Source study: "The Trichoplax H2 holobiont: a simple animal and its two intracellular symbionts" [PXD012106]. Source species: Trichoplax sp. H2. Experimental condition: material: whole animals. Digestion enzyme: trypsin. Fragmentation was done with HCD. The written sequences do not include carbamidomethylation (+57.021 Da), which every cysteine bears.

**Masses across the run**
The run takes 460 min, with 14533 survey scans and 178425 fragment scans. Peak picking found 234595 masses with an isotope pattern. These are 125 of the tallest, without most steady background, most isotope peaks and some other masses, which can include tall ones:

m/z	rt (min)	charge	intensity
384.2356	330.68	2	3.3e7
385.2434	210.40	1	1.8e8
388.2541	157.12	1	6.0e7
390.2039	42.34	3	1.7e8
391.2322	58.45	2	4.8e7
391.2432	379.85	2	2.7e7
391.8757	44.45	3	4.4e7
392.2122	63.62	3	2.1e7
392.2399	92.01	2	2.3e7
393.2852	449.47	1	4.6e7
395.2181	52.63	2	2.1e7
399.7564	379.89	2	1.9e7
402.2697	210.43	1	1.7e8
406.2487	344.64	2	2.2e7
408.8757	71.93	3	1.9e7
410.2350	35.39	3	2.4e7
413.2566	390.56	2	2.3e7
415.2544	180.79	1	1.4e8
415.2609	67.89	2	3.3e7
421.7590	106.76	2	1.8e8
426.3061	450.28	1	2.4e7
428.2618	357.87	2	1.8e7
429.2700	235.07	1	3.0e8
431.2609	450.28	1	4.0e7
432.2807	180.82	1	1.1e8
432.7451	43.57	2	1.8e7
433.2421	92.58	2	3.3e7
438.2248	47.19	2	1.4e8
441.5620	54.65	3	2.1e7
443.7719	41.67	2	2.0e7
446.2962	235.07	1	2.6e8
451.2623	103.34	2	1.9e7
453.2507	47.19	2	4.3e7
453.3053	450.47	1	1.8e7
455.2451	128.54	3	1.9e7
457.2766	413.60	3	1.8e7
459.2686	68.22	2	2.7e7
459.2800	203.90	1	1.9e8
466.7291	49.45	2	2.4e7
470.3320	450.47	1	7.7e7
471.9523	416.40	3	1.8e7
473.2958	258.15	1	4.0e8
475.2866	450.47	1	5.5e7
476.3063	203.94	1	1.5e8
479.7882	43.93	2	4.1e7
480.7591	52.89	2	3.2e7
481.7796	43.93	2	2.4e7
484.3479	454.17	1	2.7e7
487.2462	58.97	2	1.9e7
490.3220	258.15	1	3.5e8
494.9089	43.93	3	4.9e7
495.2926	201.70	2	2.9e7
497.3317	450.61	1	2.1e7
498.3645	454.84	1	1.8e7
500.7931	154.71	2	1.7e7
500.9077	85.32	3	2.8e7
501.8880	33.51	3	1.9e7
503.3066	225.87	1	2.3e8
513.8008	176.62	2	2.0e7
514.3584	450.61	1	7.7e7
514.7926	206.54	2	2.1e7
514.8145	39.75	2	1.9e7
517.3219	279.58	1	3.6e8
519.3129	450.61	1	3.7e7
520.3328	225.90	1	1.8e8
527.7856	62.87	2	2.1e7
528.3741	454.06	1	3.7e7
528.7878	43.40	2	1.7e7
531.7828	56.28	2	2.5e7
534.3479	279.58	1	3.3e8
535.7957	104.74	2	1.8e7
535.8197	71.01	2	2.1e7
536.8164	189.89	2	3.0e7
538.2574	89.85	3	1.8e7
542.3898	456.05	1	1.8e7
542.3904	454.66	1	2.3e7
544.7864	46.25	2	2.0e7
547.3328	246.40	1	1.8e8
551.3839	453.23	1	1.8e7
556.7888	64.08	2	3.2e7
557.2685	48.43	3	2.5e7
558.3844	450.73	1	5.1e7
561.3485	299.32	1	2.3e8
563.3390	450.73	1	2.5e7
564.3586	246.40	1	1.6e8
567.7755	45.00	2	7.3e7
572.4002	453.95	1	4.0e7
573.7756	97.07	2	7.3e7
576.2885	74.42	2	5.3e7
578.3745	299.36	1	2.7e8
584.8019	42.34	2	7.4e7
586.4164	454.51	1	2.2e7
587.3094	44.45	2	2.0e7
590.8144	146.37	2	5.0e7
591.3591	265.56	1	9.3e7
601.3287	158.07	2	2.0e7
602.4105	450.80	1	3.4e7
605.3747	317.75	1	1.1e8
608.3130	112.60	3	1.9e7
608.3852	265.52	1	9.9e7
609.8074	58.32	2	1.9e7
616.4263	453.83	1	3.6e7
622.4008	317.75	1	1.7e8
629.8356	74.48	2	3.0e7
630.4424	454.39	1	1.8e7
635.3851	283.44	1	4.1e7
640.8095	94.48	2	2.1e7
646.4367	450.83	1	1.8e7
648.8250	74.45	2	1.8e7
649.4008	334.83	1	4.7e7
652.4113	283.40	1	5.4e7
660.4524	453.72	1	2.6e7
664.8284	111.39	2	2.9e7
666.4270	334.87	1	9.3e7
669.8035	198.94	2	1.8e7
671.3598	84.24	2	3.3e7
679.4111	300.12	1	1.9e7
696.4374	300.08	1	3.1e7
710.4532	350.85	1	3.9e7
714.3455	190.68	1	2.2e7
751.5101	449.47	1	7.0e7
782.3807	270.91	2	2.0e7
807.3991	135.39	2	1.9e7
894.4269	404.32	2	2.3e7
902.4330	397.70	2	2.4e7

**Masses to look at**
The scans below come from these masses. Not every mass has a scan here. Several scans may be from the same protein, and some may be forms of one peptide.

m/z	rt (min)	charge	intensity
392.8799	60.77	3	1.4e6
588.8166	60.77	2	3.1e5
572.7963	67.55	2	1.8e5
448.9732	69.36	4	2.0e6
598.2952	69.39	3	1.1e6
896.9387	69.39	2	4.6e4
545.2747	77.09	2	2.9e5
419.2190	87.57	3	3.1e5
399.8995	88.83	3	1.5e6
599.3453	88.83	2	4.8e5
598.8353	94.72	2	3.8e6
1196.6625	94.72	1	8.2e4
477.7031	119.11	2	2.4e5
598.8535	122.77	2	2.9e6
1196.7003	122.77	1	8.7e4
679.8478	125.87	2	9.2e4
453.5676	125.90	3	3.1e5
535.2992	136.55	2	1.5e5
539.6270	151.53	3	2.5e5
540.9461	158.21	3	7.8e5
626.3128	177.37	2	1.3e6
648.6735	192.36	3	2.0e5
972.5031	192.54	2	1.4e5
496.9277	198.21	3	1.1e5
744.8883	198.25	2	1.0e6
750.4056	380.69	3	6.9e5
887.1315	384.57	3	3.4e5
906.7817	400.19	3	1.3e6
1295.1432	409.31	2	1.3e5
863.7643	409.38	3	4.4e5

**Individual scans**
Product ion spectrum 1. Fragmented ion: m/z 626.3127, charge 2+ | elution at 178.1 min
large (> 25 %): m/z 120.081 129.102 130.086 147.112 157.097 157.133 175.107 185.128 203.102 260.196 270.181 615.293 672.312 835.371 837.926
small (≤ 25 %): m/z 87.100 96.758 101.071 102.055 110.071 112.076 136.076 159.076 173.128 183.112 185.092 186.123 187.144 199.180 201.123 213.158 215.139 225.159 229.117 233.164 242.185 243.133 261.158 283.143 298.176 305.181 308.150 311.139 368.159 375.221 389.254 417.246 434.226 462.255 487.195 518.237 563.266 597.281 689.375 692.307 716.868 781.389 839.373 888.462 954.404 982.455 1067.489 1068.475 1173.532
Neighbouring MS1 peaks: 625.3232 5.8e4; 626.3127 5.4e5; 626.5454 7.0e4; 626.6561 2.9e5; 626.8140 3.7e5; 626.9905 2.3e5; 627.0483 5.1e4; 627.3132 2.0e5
Ion assignments: 102.06 [imm. E], 120.08 [imm. F], 129.10 [y1-H2O], 130.09 [y1-NH3], 147.11 [y1], 157.13 [a2], 185.13 [b2], 305.18 [y3], 434.23 [y4], 563.27 [y5], 692.31 [y6], 839.37 [y7], 954.40 [y8], 1067.49 [y9]
Best candidate: AILDFEEEGTK
Match confidence: fairly confident
Competing matches: none close
From: Major vault protein (TRIADDRAFT_64160, B3S4E2, Trichoplax adhaerens)

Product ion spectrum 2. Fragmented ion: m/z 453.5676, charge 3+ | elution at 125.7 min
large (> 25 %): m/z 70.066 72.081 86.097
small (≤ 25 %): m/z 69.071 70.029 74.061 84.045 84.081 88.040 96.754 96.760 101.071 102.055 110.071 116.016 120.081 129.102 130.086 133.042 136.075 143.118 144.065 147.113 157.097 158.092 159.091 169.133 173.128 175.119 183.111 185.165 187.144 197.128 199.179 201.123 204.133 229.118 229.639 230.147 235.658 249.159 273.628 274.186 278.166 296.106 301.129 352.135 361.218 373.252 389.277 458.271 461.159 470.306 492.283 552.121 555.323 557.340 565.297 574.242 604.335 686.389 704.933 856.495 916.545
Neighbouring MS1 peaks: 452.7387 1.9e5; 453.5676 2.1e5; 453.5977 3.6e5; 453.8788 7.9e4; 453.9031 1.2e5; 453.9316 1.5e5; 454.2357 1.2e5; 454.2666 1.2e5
Ion assignments: 70.07 [imm. P], 72.08 [imm. V], 84.05 [imm. E-H2O], 86.10 [imm. L/I], 102.06 [imm. E], 110.07 [imm. H], 133.04 [imm. C(cam)], 136.08 [imm. Y], 158.09 [y1-NH3], 169.13 [internal PV-CO], 175.12 [y1], 197.13 [internal PV], 201.12 [internal VE-CO], 229.12 [internal VE], 235.66 [y4^2], 274.19 [y2], 301.13 [b2], 373.25 [y3], 461.16 [b3], 470.31 [y4], 557.34 [y5], 574.24 [b4], 686.39 [y6]
Best candidate: HYCIVESPVVR
Match confidence: confident
Competing matches: none close
From: Major vault protein (TRIADDRAFT_64160, B3S4E2, Trichoplax adhaerens)

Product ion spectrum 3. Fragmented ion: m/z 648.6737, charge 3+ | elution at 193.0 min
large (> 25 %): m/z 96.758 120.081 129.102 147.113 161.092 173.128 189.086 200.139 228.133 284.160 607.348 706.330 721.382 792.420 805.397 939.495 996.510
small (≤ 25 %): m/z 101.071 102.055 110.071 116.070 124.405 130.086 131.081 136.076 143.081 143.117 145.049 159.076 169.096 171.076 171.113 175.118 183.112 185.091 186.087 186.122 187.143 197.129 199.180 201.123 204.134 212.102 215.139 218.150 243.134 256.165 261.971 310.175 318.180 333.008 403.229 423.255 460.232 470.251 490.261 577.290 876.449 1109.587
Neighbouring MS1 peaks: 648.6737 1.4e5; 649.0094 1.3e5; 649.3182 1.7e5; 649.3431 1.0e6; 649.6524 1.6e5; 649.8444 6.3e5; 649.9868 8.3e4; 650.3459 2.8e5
Ion assignments: 101.07 [imm. Q], 102.06 [imm. E], 129.10 [y1-H2O], 130.09 [y1-NH3], 147.11 [y1], 200.14 [a2], 201.12 [y2-NH3], 218.15 [y2], 228.13 [b2], 403.23 [y4], 490.26 [y5], 577.29 [y6], 706.33 [y7], 805.40 [y8], 876.45 [y9]
Best candidate: NLLELQAQSAAVESSGQAK
Match confidence: confident
Competing matches: none close
From: Major vault protein (TRIADDRAFT_64160, B3S4E2, Trichoplax adhaerens)

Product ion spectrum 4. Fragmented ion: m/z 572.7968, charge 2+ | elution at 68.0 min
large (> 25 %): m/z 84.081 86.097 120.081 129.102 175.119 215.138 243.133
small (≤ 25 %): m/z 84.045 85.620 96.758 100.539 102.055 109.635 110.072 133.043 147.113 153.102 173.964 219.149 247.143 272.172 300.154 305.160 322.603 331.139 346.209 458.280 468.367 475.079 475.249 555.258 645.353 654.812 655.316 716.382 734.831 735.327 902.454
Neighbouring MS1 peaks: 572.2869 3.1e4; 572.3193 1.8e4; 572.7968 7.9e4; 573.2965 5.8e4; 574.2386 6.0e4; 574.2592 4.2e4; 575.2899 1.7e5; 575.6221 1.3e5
Ion assignments: 84.05 [imm. E-H2O], 84.08 [imm. K-NH3], 86.10 [imm. L/I], 102.06 [imm. E], 129.10 [y1-H2O], 147.11 [y1], 215.14 [a2], 243.13 [b2], 300.15 [b3], 346.21 [y3], 475.25 [y4], 645.35 [y6], 902.45 [y9]
Best candidate: IEGEAAVEQAK
Match confidence: confident
Competing matches: none close
From: Major vault protein (TRIADDRAFT_64160, B3S4E2, Trichoplax adhaerens)

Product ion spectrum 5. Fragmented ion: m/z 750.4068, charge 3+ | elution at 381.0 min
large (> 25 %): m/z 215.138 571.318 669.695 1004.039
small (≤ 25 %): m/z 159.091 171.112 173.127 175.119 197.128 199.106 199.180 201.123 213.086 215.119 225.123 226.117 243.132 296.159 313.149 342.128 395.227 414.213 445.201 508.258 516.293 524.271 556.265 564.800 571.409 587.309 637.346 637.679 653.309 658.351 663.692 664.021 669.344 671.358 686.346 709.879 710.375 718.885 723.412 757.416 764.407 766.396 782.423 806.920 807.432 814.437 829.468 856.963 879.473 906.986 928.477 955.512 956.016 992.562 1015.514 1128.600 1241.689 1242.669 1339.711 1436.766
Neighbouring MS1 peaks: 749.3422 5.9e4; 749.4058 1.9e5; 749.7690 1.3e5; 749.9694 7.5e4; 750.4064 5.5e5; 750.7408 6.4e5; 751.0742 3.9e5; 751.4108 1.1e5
Ion assignments: 171.11 [internal PT-CO], 173.13 [internal TV-CO], 175.12 [y1], 199.11 [internal PT], 201.12 [internal TV], 213.09 [internal DP], 215.14 [a2], 225.12 [b2-H2O], 243.13 [b2], 296.16 [internal PPT], 395.23 [internal PPTV], 445.20 [internal SNKD], 508.26 [y9^2], 524.27 [internal PPTVE], 564.80 [y10^2], 571.32 [y5], 637.35 [b6], 653.31 [internal PPTVEE], 669.34 [internal PTVEEL], 669.70 [y18^3], 686.35 [y6], 766.40 [b7], 782.42 [b14^2], 806.92 [y14^2], 814.44 [y7], 879.47 [b16-H2O^2], 906.99 [y16^2], 928.48 [y8], 955.51 [y17^2], 956.02 [y17^2 13C], 1004.04 [y18^2], 1015.51 [y9], 1128.60 [y10], 1241.69 [y11]
Best candidate: ELPPTVEELLISNKDPLADR
Match confidence: confident
Competing matches: none close
From: Major vault protein (TRIADDRAFT_64160, B3S4E2, Trichoplax adhaerens)

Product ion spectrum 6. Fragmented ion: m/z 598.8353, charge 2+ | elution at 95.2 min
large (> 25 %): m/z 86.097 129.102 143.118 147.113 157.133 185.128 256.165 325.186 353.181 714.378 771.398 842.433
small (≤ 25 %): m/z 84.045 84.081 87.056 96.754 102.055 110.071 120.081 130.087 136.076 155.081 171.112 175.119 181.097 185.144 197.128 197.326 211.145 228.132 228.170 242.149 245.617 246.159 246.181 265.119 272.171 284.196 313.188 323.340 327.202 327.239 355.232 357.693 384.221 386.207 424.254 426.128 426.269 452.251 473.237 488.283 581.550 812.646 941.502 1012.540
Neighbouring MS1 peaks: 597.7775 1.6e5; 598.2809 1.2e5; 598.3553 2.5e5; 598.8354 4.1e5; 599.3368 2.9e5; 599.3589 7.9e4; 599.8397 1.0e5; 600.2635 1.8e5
Ion assignments: 84.05 [imm. E-H2O], 84.08 [imm. K-NH3], 86.10 [imm. L/I], 87.06 [imm. N], 102.06 [imm. E], 129.10 [y1-H2O], 130.09 [y1-NH3], 143.12 [internal AV-CO], 147.11 [y1], 155.08 [internal GP], 157.13 [a2], 171.11 [internal AV], 185.13 [b2], 228.13 [internal QV], 228.17 [a3], 242.15 [internal AVA], 246.18 [y2], 256.17 [b3], 284.20 [internal IAV], 325.19 [internal VAGP], 327.24 [a4], 355.23 [b4], 357.69 [y6^2], 386.21 [y7^2], 426.27 [b5], 488.28 [y4], 714.38 [y6], 771.40 [y7], 842.43 [y8], 941.50 [y9], 1012.54 [y10]
Best candidate: AIAVAGPENQVK
Match confidence: confident
Competing matches: none close
From: Major vault protein (TRIADDRAFT_64160, B3S4E2, Trichoplax adhaerens)

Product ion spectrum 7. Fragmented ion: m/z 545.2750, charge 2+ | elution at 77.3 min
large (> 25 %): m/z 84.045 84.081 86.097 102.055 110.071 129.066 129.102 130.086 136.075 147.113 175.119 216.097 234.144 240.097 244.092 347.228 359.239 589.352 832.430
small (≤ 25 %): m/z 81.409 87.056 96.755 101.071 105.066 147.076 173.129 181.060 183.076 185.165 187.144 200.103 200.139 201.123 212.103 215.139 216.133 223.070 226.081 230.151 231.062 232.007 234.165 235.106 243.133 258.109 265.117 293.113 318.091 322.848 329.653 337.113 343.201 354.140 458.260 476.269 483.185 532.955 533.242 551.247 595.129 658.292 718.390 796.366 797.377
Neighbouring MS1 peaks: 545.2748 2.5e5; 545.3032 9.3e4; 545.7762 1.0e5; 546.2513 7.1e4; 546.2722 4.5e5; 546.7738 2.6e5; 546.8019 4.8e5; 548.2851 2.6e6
Ion assignments: 84.05 [imm. E-H2O], 84.08 [imm. K-NH3], 86.10 [imm. L/I], 87.06 [imm. N], 101.07 [imm. Q], 102.06 [a1], 129.10 [y1-H2O], 130.09 [y1-NH3], 147.11 [y1], 216.13 [y2-H2O], 234.14 [y2], 240.10 [b2-H2O], 258.11 [b2], 347.23 [y3], 354.14 [b3-H2O], 458.26 [y4-H2O], 476.27 [y4], 483.19 [b4-H2O], 589.35 [y5], 718.39 [y6], 832.43 [y7]
Best candidate: EQNELEISK
Match confidence: confident
Competing matches: none close
From: Major vault protein (TRIADDRAFT_64160, B3S4E2, Trichoplax adhaerens)

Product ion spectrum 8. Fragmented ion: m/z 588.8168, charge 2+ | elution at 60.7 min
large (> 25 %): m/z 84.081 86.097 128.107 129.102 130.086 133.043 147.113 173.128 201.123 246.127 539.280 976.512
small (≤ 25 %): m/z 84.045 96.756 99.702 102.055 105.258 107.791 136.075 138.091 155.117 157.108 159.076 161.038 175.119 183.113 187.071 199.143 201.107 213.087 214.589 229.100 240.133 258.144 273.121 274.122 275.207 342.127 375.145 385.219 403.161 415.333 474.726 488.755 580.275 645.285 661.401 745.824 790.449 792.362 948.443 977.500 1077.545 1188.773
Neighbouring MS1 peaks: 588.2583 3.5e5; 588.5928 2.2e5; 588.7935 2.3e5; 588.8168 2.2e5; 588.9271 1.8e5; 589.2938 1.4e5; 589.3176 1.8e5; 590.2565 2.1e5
Ion assignments: 84.05 [imm. E-H2O], 84.08 [imm. K-NH3], 102.06 [imm. E], 129.10 [y1-H2O], 130.09 [y1-NH3], 147.11 [y1], 173.13 [a2], 183.11 [b2-H2O], 201.12 [b2], 240.13 [b3-H2O], 258.14 [b3], 275.21 [y2], 488.76 [y8^2], 539.28 [y9^2], 661.40 [y5], 790.45 [y6], 976.51 [y8], 1077.55 [y9]
Best candidate: VTGEEWTVKK
Match confidence: confident
Competing matches: none close
From: Major vault protein (TRIADDRAFT_64160, B3S4E2, Trichoplax adhaerens)

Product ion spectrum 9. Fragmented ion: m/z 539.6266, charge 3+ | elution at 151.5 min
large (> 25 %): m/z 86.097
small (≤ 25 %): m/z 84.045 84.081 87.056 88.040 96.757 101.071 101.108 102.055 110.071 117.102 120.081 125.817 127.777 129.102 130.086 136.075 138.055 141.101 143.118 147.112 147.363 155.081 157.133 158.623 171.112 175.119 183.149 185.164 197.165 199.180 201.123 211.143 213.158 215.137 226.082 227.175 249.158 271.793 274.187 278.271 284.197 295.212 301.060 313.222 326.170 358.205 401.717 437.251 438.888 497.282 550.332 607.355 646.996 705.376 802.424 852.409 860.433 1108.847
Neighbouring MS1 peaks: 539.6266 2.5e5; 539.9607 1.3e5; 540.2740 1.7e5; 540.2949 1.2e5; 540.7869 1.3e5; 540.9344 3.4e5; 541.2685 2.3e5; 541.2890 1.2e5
Ion assignments: 84.05 [imm. E-H2O], 84.08 [imm. K-NH3], 86.10 [imm. L/I], 87.06 [imm. N], 88.04 [imm. D], 101.11 [a1], 102.06 [imm. E], 136.08 [imm. Y], 143.12 [internal GI-CO], 171.11 [internal GI], 175.12 [y1], 183.15 [internal IP-CO], 211.14 [internal IP], 274.19 [y2], 295.21 [b3-H2O], 313.22 [b3], 326.17 [internal PLD], 437.25 [y3], 550.33 [y4], 607.36 [y5]
Best candidate: KAIPLDENEGIYVR
Match confidence: fairly confident
Competing matches: none close
From: Major vault protein (TRIADDRAFT_64160, B3S4E2, Trichoplax adhaerens)

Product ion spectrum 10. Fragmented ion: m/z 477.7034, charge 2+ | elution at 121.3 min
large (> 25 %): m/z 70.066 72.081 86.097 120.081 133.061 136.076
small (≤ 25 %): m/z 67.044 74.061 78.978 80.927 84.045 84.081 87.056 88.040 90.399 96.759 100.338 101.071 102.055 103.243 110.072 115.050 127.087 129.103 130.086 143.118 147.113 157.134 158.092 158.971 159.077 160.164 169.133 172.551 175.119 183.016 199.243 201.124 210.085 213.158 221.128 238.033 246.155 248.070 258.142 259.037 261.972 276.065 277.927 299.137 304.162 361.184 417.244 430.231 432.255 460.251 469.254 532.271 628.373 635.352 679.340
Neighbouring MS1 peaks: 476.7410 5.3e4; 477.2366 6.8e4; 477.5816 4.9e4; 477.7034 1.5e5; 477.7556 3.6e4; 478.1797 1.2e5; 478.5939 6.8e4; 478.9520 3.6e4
Ion assignments: 84.05 [imm. E-H2O], 86.10 [imm. L/I], 88.04 [a1], 102.06 [imm. E], 120.08 [imm. F], 158.09 [y1-NH3], 175.12 [y1], 248.07 [a2], 276.07 [b2], 304.16 [y2], 417.24 [y3], 532.27 [y4], 679.34 [y5]
Best candidate: DCFDIER
Match confidence: confident
Competing matches: none close
From: Major vault protein (TRIADDRAFT_64160, B3S4E2, Trichoplax adhaerens)

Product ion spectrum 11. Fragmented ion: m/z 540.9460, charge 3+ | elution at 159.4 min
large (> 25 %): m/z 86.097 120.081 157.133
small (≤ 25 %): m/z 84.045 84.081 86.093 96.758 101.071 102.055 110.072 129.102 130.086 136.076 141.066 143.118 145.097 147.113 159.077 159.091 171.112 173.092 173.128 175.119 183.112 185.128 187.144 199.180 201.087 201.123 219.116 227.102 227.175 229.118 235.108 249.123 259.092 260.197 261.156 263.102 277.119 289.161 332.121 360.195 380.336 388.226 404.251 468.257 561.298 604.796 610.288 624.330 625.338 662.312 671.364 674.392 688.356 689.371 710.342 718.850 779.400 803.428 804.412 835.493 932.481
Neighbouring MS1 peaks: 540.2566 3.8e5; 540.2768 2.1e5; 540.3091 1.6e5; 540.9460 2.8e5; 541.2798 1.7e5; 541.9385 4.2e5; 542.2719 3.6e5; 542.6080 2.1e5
Against scan 1, this peptide measures about 369.21 Da heavier. Recurring here: that scan's b2. Shifted by that mass: that scan's y3 to 674.39 (y6 here), y4 to 803.43 (y7 here), y5 to 932.48 (y8 here).
Ion assignments: 84.05 [imm. E-H2O], 84.08 [imm. K-NH3], 86.10 [imm. L/I], 102.06 [imm. E], 120.08 [imm. F], 141.07 [internal GT-H2O], 157.13 [a2], 159.08 [internal GT], 175.12 [y1], 185.13 [b2], 199.18 [internal IL-CO], 201.12 [internal LD-CO], 227.18 [internal IL], 229.12 [internal LD], 235.11 [internal DF-CO], 249.12 [internal FE-CO], 259.09 [internal EE], 263.10 [internal DF], 277.12 [internal FE], 289.16 [y2], 388.23 [y3], 604.80 [y10^2], 662.31 [y11^2], 674.39 [y6], 710.34 [y12-NH3^2], 718.85 [y12^2], 803.43 [y7], 932.48 [y8]
Best candidate: AILDFEEEGTKVNR
Match confidence: confident
Competing matches: none close
From: Major vault protein (TRIADDRAFT_64160, B3S4E2, Trichoplax adhaerens)

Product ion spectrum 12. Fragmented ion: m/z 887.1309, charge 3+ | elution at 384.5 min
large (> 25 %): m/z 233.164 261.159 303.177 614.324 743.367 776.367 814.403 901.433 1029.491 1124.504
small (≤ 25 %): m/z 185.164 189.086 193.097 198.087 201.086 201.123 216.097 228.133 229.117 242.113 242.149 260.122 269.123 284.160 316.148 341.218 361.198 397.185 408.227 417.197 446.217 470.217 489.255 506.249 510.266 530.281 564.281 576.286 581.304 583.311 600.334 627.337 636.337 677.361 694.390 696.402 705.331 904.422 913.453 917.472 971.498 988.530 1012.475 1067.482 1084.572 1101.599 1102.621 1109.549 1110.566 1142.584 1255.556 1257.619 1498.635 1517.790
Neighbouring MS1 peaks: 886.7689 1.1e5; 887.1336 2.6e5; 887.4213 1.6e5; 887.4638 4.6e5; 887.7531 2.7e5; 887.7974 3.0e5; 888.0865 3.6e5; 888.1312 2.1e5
Ion assignments: 198.09 [internal QS-H2O], 201.09 [internal AE], 201.12 [internal SI], 216.10 [internal QS], 228.13 [internal NL], 229.12 [internal ID], 233.16 [a2], 242.15 [internal IQ], 261.16 [b2], 303.18 [y2], 316.15 [internal SID], 408.23 [b3], 417.20 [internal TSID], 506.25 [y9-H2O^2], 510.27 [internal PANNL], 581.30 [internal PANNLA], 614.32 [y5], 743.37 [y6], 814.40 [y7], 901.43 [y8], 971.50 [b9-NH3], 988.53 [b9], 1012.48 [y9-NH3], 1029.49 [y9], 1084.57 [b10-NH3], 1101.60 [b10], 1142.58 [y10], 1517.79 [b14]
Best candidate: FIFPANNLAITSIDIQSAEPVDQR
Match confidence: confident
Competing matches: none close
From: Major vault protein (TRIADDRAFT_64160, B3S4E2, Trichoplax adhaerens)
Probable second peptide in the scan: TSAINLLANTYDQMGYQAESGAWR, charge 3, m/z 887.42; its peaks: 189.09 [b2], 260.12 [b3], 361.20 [y2], 489.26 [y4], 576.29 [y5], 600.33 [b6], 705.33 [y6], 776.37 [y7], 904.42 [y8], 1067.48 [y9], 1124.50 [y10], 1255.56 [y11], 1498.64 [y13]

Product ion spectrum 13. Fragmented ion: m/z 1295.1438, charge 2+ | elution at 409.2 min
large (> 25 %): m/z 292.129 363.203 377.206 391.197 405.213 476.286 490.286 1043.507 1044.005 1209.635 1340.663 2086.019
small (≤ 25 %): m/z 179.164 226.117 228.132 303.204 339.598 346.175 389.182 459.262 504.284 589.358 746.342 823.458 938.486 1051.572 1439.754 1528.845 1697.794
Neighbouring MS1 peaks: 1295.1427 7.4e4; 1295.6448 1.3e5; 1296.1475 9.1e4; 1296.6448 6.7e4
Ion assignments: 228.13 [b3], 292.13 [internal GAY], 363.20 [a4], 377.21 [y3], 389.18 [internal PGAY], 391.20 [b4], 405.21 [internal GAYL], 476.29 [a5], 490.29 [y4], 504.28 [b5], 589.36 [y5], 823.46 [y7], 938.49 [y8], 1043.51 [y19^2], 1044.01 [y19^2 13C], 1051.57 [y9], 1209.64 [y11], 1340.66 [y12], 1439.75 [y13], 2086.02 [y19]
Best candidate: VGAYLPGAYEEVMGTLDAYVLTEK
Match confidence: confident
Competing matches: none close
From: Major vault protein (TRIADDRAFT_64160, B3S4E2, Trichoplax adhaerens)

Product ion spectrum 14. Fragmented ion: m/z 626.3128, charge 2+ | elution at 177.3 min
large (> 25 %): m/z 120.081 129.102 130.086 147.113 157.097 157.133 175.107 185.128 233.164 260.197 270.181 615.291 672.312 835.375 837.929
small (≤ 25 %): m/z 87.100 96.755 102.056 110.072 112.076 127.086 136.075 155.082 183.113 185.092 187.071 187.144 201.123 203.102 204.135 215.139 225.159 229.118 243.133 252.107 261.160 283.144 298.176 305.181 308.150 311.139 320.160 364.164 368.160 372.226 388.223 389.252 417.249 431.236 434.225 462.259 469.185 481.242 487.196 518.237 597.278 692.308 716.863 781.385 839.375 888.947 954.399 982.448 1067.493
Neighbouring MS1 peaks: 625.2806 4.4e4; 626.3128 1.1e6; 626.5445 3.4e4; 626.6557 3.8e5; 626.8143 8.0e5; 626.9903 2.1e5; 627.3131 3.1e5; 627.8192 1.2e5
Same precursor as scan 1. Shared peaks include that scan's b2, y1, y3, y4, y6, y7, y8 and y9.
Ion assignments: 102.06 [imm. E], 120.08 [imm. F], 129.10 [y1-H2O], 130.09 [y1-NH3], 147.11 [y1], 157.13 [a2], 185.13 [b2], 305.18 [y3], 434.23 [y4], 469.19 [y8-NH3^2], 692.31 [y6], 839.38 [y7], 954.40 [y8], 1067.49 [y9]
Best candidate: AILDFEEEGTK
Match confidence: fairly confident
Competing matches: none close
From: Major vault protein (TRIADDRAFT_64160, B3S4E2, Trichoplax adhaerens)

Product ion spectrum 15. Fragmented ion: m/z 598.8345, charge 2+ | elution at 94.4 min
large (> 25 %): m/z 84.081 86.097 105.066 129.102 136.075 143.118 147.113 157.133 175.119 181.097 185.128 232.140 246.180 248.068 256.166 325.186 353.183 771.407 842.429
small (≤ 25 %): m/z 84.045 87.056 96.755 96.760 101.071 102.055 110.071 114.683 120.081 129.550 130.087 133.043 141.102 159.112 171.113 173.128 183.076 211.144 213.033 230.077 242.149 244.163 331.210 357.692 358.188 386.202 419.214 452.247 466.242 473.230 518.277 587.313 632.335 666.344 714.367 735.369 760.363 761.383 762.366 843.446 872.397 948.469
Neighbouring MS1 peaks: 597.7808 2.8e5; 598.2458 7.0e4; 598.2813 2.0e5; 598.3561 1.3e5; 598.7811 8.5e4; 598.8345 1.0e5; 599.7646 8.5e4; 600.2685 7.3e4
The same precursor as scan 6. Shared peaks include that scan's b3, y1, y2, y6, y6^2, y7, y7^2 and y8.
Ion assignments: 84.05 [imm. E-H2O], 84.08 [imm. K-NH3], 86.10 [imm. L/I], 87.06 [imm. N], 101.07 [imm. Q], 102.06 [imm. E], 129.10 [y1-H2O], 130.09 [y1-NH3], 147.11 [y1], 157.13 [a2], 185.13 [b2], 242.15 [internal AVA], 246.18 [y2], 256.17 [b3], 325.19 [internal VAGP], 357.69 [y6^2], 386.20 [y7^2], 714.37 [y6], 771.41 [y7], 842.43 [y8]
Best candidate: AIAVAGPENQVK
Match confidence: confident
Competing matches: none close
From: Major vault protein (TRIADDRAFT_64160, B3S4E2, Trichoplax adhaerens)

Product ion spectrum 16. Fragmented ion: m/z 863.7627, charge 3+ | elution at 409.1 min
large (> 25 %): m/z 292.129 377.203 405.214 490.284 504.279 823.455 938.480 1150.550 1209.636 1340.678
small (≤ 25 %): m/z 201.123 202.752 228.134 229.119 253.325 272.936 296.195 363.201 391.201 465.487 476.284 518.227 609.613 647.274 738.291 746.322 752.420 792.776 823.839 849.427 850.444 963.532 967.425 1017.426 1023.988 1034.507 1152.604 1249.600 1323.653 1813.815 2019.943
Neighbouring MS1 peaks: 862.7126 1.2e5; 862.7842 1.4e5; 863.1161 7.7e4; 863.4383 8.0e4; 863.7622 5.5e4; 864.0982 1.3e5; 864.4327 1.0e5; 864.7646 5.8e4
Same neutral mass as scan 13, at another charge and at about the same time. The peaks in common include that scan's b4, b5, y3, y4, y7, y8, y11 and y12.
Ion assignments: 201.12 [internal EV-CO], 228.13 [b3], 229.12 [internal EV], 292.13 [internal GAY], 363.20 [a4], 377.20 [y3], 391.20 [b4], 405.21 [internal GAYL], 476.28 [a5], 490.28 [y4], 504.28 [b5], 518.23 [internal PGAYE], 752.42 [y6], 823.46 [y7], 849.43 [y15^2], 938.48 [y8], 1034.51 [y19-H2O^2], 1150.55 [b11], 1152.60 [y10], 1209.64 [y11], 1249.60 [b12], 1323.65 [y12-NH3], 1340.68 [y12]
Best candidate: VGAYLPGAYEEVMGTLDAYVLTEK
Match confidence: confident
Competing matches: none close
From: Major vault protein (TRIADDRAFT_64160, B3S4E2, Trichoplax adhaerens)

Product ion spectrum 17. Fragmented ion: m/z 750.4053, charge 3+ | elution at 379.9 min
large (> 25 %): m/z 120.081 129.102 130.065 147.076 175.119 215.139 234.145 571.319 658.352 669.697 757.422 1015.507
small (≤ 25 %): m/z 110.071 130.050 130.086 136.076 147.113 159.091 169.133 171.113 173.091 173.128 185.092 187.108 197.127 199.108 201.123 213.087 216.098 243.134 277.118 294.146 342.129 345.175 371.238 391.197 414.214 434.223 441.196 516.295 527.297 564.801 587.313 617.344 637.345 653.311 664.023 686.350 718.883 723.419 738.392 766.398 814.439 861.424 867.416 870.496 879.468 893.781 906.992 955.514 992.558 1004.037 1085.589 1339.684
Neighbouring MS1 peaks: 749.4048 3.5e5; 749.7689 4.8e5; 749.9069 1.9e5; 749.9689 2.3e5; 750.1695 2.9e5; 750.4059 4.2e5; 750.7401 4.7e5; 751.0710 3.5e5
The same precursor as scan 5. Recurring here: that scan's y6, y7, y9, y10^2, y16^2, y17^2, y18^2 and y18^3.
Ion assignments: 175.12 [y1], 215.14 [a2], 243.13 [b2], 564.80 [y10^2], 571.32 [y5], 637.35 [b6], 653.31 [internal PPTVEE], 669.70 [y18^3], 686.35 [y6], 766.40 [b7], 814.44 [y7], 879.47 [b16-H2O^2], 906.99 [y16^2], 955.51 [y17^2], 1004.04 [y18^2], 1015.51 [y9]
Best candidate: ELPPTVEELLISNKDPLADR
Match confidence: confident
Competing matches: none close
From: Major vault protein (TRIADDRAFT_64160, B3S4E2, Trichoplax adhaerens)
Probable second peptide in the scan: YIHLPVPDEVTNLVASEPVR, charge 3, m/z 750.07; its peaks: 371.24 [y3], 414.21 [b3], 527.30 [b4], 587.31 [y5], 658.35 [y6], 723.42 [b6], 757.42 [y7], 1085.59 [y10]

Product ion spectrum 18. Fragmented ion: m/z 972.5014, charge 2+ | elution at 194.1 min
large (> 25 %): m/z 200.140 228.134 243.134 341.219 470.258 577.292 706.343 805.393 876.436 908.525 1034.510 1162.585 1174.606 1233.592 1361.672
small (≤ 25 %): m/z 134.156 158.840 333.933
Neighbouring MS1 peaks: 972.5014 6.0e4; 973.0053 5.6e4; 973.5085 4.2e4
The same neutral mass as scan 3, in a different charge state. The peaks in common include scan 3's b2, y6, y7, y8 and y9.
Ion assignments: 200.14 [a2], 228.13 [b2], 243.13 [internal LE], 341.22 [b3], 470.26 [b4], 577.29 [y6], 706.34 [y7], 805.39 [y8], 876.44 [y9], 1034.51 [y11], 1162.59 [y12], 1233.59 [y13], 1361.67 [y14]
Best candidate: NLLELQAQSAAVESSGQAK
Match confidence: confident
Competing matches: none close
From: Major vault protein (TRIADDRAFT_64160, B3S4E2, Trichoplax adhaerens)

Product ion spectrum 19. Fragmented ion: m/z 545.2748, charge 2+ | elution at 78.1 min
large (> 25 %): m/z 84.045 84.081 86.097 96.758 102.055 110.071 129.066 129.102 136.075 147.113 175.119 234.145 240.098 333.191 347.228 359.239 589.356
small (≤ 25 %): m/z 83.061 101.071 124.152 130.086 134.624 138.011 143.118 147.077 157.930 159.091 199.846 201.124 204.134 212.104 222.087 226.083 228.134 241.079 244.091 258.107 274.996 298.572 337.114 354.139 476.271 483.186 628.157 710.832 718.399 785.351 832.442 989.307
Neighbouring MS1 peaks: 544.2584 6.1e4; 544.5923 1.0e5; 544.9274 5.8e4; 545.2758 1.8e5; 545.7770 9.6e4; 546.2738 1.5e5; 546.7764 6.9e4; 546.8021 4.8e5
The same precursor as scan 7. Shared peaks include scan 7's b2, y1, y2, y3, y4, y5, y6 and y7.
Ion assignments: 84.05 [imm. E-H2O], 84.08 [imm. K-NH3], 86.10 [imm. L/I], 101.07 [imm. Q], 102.06 [a1], 129.10 [y1-H2O], 130.09 [y1-NH3], 147.11 [y1], 234.15 [y2], 240.10 [b2-H2O], 241.08 [b2-NH3], 258.11 [b2], 347.23 [y3], 354.14 [b3-H2O], 476.27 [y4], 483.19 [b4-H2O], 589.36 [y5], 718.40 [y6], 832.44 [y7]
Best candidate: EQNELEISK
Match confidence: confident
Competing matches: none close
From: Major vault protein (TRIADDRAFT_64160, B3S4E2, Trichoplax adhaerens)

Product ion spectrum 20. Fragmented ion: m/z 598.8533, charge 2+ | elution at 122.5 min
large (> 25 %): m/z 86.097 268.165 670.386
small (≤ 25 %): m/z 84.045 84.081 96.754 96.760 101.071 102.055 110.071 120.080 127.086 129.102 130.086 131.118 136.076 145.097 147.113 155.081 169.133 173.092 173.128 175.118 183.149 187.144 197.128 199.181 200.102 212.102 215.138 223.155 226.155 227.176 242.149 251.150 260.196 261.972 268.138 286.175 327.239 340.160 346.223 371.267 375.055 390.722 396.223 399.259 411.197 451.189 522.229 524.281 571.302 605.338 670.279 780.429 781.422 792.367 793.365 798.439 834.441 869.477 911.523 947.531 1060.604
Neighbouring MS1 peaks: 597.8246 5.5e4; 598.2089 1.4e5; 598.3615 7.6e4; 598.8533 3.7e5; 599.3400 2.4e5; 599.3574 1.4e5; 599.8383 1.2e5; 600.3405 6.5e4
Ion assignments: 84.05 [imm. Q-NH3], 84.08 [imm. K-NH3], 86.10 [imm. L/I], 101.07 [imm. Q], 129.10 [y1-H2O], 130.09 [y1-NH3], 145.10 [a2], 147.11 [y1], 155.08 [b2-H2O], 173.09 [b2], 187.14 [internal TI-CO], 197.13 [internal TI-H2O], 199.18 [internal II-CO], 200.10 [internal QA], 212.10 [internal PN], 215.14 [internal TI], 227.18 [internal II], 242.15 [internal IQ], 260.20 [y2], 268.17 [b3-H2O], 286.18 [b3], 340.16 [internal QPN], 371.27 [a4], 399.26 [b4], 411.20 [internal PNQA], 524.28 [internal PNQAI], 670.39 [y6], 781.42 [y7-NH3], 798.44 [y7], 911.52 [y8]
Best candidate: ATIIQPNQAIK
Match confidence: confident
Competing matches: none close
From: Major vault protein (TRIADDRAFT_64160, B3S4E2, Trichoplax adhaerens)

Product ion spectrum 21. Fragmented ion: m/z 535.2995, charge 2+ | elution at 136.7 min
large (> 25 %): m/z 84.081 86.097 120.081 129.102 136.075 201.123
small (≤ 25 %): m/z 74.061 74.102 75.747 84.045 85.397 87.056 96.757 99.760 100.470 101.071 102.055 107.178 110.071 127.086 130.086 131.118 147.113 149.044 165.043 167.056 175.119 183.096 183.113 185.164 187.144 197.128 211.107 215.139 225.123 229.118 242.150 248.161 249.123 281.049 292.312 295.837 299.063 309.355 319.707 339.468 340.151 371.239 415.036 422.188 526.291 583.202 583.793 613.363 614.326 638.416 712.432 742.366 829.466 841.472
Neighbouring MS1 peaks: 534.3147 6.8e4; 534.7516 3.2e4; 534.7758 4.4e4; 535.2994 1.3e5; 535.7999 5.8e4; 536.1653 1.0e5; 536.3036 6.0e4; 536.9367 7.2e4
Ion assignments: 84.05 [imm. E-H2O], 86.10 [imm. L/I], 102.06 [a1], 175.12 [y1], 201.12 [a2], 211.11 [b2-H2O], 229.12 [b2], 340.15 [b3-H2O], 371.24 [y3], 526.29 [precursor-H2O^2], 613.36 [y5], 712.43 [y6], 841.47 [y7]
Best candidate: EVEVIEPVR
Match confidence: fairly confident
Competing matches: none close
From: Major vault protein (TRIADDRAFT_64160, B3S4E2, Trichoplax adhaerens)

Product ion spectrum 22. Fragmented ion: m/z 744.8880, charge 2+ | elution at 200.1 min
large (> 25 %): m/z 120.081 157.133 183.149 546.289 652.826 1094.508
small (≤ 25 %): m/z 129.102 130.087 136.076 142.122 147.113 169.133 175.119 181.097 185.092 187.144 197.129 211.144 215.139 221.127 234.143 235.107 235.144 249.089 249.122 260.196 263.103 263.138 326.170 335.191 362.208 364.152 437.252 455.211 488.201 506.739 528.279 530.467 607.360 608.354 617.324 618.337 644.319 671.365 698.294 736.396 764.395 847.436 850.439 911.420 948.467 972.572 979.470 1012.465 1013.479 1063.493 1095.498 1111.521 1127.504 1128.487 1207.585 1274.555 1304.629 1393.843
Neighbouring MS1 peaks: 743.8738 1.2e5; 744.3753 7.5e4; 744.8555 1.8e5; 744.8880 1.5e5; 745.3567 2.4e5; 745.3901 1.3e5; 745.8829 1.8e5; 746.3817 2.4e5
Against scan 9, the neutral mass is about 128.10 Da lighter. The peaks in common include that scan's y1, y3 and y5.
Ion assignments: 136.08 [imm. Y], 157.13 [a2], 175.12 [y1], 326.17 [internal PLD], 437.25 [y3], 455.21 [internal PLDE], 607.36 [y5], 644.32 [y11-NH3^2], 652.83 [y11^2], 698.29 [internal PLDENE], 736.40 [y6], 850.44 [y7], 979.47 [y8], 1094.51 [y9], 1207.59 [y10], 1304.63 [y11]
Best candidate: AIPLDENEGIYVR
Match confidence: confident
Competing matches: none close
From: Major vault protein (TRIADDRAFT_64160, B3S4E2, Trichoplax adhaerens)
Probable second peptide in the scan: LTFDTM[Oxidation]FAPNTSK, charge 2, m/z 744.86; its peaks: 147.11 [y1], 215.14 [b2], 234.14 [y2], 335.19 [y3], 362.21 [b3], 546.29 [y5], 617.32 [y6], 764.40 [y7], 911.42 [y8], 1127.50 [y10]

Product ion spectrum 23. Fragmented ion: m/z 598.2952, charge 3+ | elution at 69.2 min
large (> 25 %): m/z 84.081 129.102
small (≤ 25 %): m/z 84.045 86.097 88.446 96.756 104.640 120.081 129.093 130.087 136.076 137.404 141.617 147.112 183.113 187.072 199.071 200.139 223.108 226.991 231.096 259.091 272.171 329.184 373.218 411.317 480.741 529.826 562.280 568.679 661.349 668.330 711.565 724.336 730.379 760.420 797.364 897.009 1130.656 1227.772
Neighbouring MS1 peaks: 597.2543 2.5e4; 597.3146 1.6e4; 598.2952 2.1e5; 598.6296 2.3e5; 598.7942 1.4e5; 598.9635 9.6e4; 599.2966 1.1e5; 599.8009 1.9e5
Ion assignments: 84.05 [imm. E-H2O], 84.08 [imm. K-NH3], 86.10 [imm. L/I], 120.08 [imm. F], 183.11 [b2-NH3], 200.14 [b2], 272.17 [y2], 329.18 [b3], 373.22 [y3], 480.74 [y8^2], 668.33 [y11^2], 724.34 [y12-NH3^2], 730.38 [y6], 797.36 [y13^2]
Best candidate: AKEEFLDTEDNKTPR
Match confidence: confident
Competing matches: none close
From: Major vault protein (TRIADDRAFT_64160, B3S4E2, Trichoplax adhaerens)

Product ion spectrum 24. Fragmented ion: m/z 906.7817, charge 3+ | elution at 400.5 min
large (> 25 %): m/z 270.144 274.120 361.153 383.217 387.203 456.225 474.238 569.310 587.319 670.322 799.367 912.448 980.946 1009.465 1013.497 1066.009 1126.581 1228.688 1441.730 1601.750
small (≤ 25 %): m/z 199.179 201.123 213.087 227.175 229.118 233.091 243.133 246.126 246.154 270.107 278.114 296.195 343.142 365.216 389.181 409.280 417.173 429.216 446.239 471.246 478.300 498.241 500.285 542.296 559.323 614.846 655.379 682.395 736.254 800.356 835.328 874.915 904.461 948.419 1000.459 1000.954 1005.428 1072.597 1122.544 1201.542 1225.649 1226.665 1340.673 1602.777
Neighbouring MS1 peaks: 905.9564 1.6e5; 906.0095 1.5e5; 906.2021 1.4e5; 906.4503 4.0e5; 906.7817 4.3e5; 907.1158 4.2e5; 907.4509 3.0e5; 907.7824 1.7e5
Ion assignments: 199.18 [internal LL-CO], 201.12 [b2], 213.09 [internal PD], 227.18 [internal LL], 243.13 [internal IE], 246.13 [internal LC-CO], 246.15 [y2], 270.11 [internal GPD], 274.12 [internal LC], 343.14 [b3-H2O], 361.15 [b3], 383.22 [y3], 387.20 [internal LCL], 417.17 [internal GPDF], 446.24 [a4], 456.23 [b4-H2O], 474.24 [b4], 498.24 [y4], 500.29 [internal LCLL], 559.32 [a5], 569.31 [b5-H2O], 587.32 [b5], 670.32 [y6], 682.40 [b6-H2O], 736.25 [internal PDFCTD], 799.37 [y7], 874.92 [y15^2], 912.45 [y8], 980.95 [y17^2], 1000.46 [y18-H2O^2], 1000.95 [y18-NH3^2], 1009.47 [y18^2], 1013.50 [y9], 1066.01 [y19^2], 1122.54 [y20^2], 1126.58 [y10], 1225.65 [y11], 1340.67 [y12], 1441.73 [y13], 1601.75 [y14]
Best candidate: SLCLLLGPDFCTDVLTIETADHAR as its M+1 isotope
Match confidence: confident
Competing matches: none close
From: Major vault protein (TRIADDRAFT_64160, B3S4E2, Trichoplax adhaerens)

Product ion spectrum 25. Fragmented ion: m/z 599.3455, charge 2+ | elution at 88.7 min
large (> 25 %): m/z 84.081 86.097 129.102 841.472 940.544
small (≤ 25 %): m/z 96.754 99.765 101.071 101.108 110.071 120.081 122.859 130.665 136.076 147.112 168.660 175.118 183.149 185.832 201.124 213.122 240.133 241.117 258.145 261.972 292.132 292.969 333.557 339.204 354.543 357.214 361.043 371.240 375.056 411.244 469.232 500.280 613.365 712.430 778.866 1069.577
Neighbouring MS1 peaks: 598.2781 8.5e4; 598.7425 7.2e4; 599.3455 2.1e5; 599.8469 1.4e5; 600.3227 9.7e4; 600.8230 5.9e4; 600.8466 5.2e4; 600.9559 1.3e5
Compared with scan 21, the neutral mass is about 128.09 Da heavier. Shared peaks include scan 21's y1, y3, y5, y6 and y7. Moved by the same mass: that scan's b2 to 357.21 (b3 here).
Ion assignments: 84.08 [imm. K-NH3], 86.10 [imm. L/I], 101.11 [a1], 175.12 [y1], 240.13 [b2-H2O], 241.12 [b2-NH3], 258.15 [b2], 339.20 [b3-H2O], 357.21 [b3], 371.24 [y3], 469.23 [b4-NH3], 500.28 [y4], 613.37 [y5], 712.43 [y6], 841.47 [y7], 940.54 [y8], 1069.58 [y9]
Best candidate: KEVEVIEPVR
Match confidence: confident
Competing matches: none close
From: Major vault protein (TRIADDRAFT_64160, B3S4E2, Trichoplax adhaerens)

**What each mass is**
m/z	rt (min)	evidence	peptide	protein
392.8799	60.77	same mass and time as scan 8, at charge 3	VTGEEWTVKK	Major vault protein (B3S4E2)
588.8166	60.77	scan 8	VTGEEWTVKK	Major vault protein (B3S4E2)
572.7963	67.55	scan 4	IEGEAAVEQAK	Major vault protein (B3S4E2)
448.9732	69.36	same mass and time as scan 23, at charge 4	AKEEFLDTEDNKTPR	Major vault protein (B3S4E2)
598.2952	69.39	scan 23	AKEEFLDTEDNKTPR	Major vault protein (B3S4E2)
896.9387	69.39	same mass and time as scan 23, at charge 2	AKEEFLDTEDNKTPR	Major vault protein (B3S4E2)
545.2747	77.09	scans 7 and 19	EQNELEISK	Major vault protein (B3S4E2)
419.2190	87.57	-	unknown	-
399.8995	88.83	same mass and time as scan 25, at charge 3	KEVEVIEPVR	Major vault protein (B3S4E2)
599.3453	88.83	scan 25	KEVEVIEPVR	Major vault protein (B3S4E2)
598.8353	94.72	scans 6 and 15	AIAVAGPENQVK	Major vault protein (B3S4E2)
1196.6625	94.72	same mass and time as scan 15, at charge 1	AIAVAGPENQVK	Major vault protein (B3S4E2)
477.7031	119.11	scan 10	DCFDIER	Major vault protein (B3S4E2)
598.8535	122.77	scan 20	ATIIQPNQAIK	Major vault protein (B3S4E2)
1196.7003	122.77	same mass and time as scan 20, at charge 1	ATIIQPNQAIK	Major vault protein (B3S4E2)
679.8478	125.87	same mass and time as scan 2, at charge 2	HYCIVESPVVR	Major vault protein (B3S4E2)
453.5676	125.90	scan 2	HYCIVESPVVR	Major vault protein (B3S4E2)
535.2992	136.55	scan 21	EVEVIEPVR	Major vault protein (B3S4E2)
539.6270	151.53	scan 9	KAIPLDENEGIYVR	Major vault protein (B3S4E2)
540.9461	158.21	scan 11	AILDFEEEGTKVNR	Major vault protein (B3S4E2)
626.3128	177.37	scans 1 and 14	AILDFEEEGTK	Major vault protein (B3S4E2)
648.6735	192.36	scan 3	NLLELQAQSAAVESSGQAK	Major vault protein (B3S4E2)
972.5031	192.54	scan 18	NLLELQAQSAAVESSGQAK	Major vault protein (B3S4E2)
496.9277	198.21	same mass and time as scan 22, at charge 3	AIPLDENEGIYVR	Major vault protein (B3S4E2)
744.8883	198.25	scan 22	AIPLDENEGIYVR	Major vault protein (B3S4E2)
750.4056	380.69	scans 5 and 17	ELPPTVEELLISNKDPLADR	Major vault protein (B3S4E2)
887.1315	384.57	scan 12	FIFPANNLAITSIDIQSAEPVDQR	Major vault protein (B3S4E2)
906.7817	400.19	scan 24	SLCLLLGPDFCTDVLTIETADHAR as its M+1 isotope	Major vault protein (B3S4E2)
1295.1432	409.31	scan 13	VGAYLPGAYEEVMGTLDAYVLTEK	Major vault protein (B3S4E2)
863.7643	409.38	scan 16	VGAYLPGAYEEVMGTLDAYVLTEK	Major vault protein (B3S4E2)

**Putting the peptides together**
- Scans 1, 2, 3, 4, 5, 6, 7, 8, 9, 10, 11, 12, 13, 14, 15, 16, 17, 18, 19, 20, 21, 22, 23, 24 and 25: 19 peptides of Major vault protein (TRIADDRAFT_64160, B3S4E2, Trichoplax adhaerens). These scans cover residues 65-75, 133-146, 164-184, 200-233, 246-252, 345-359, 386-399, 426-445, 518-541, 620-643, 699-717, 729-739, 769-777 and 803-814 of its 856 residues.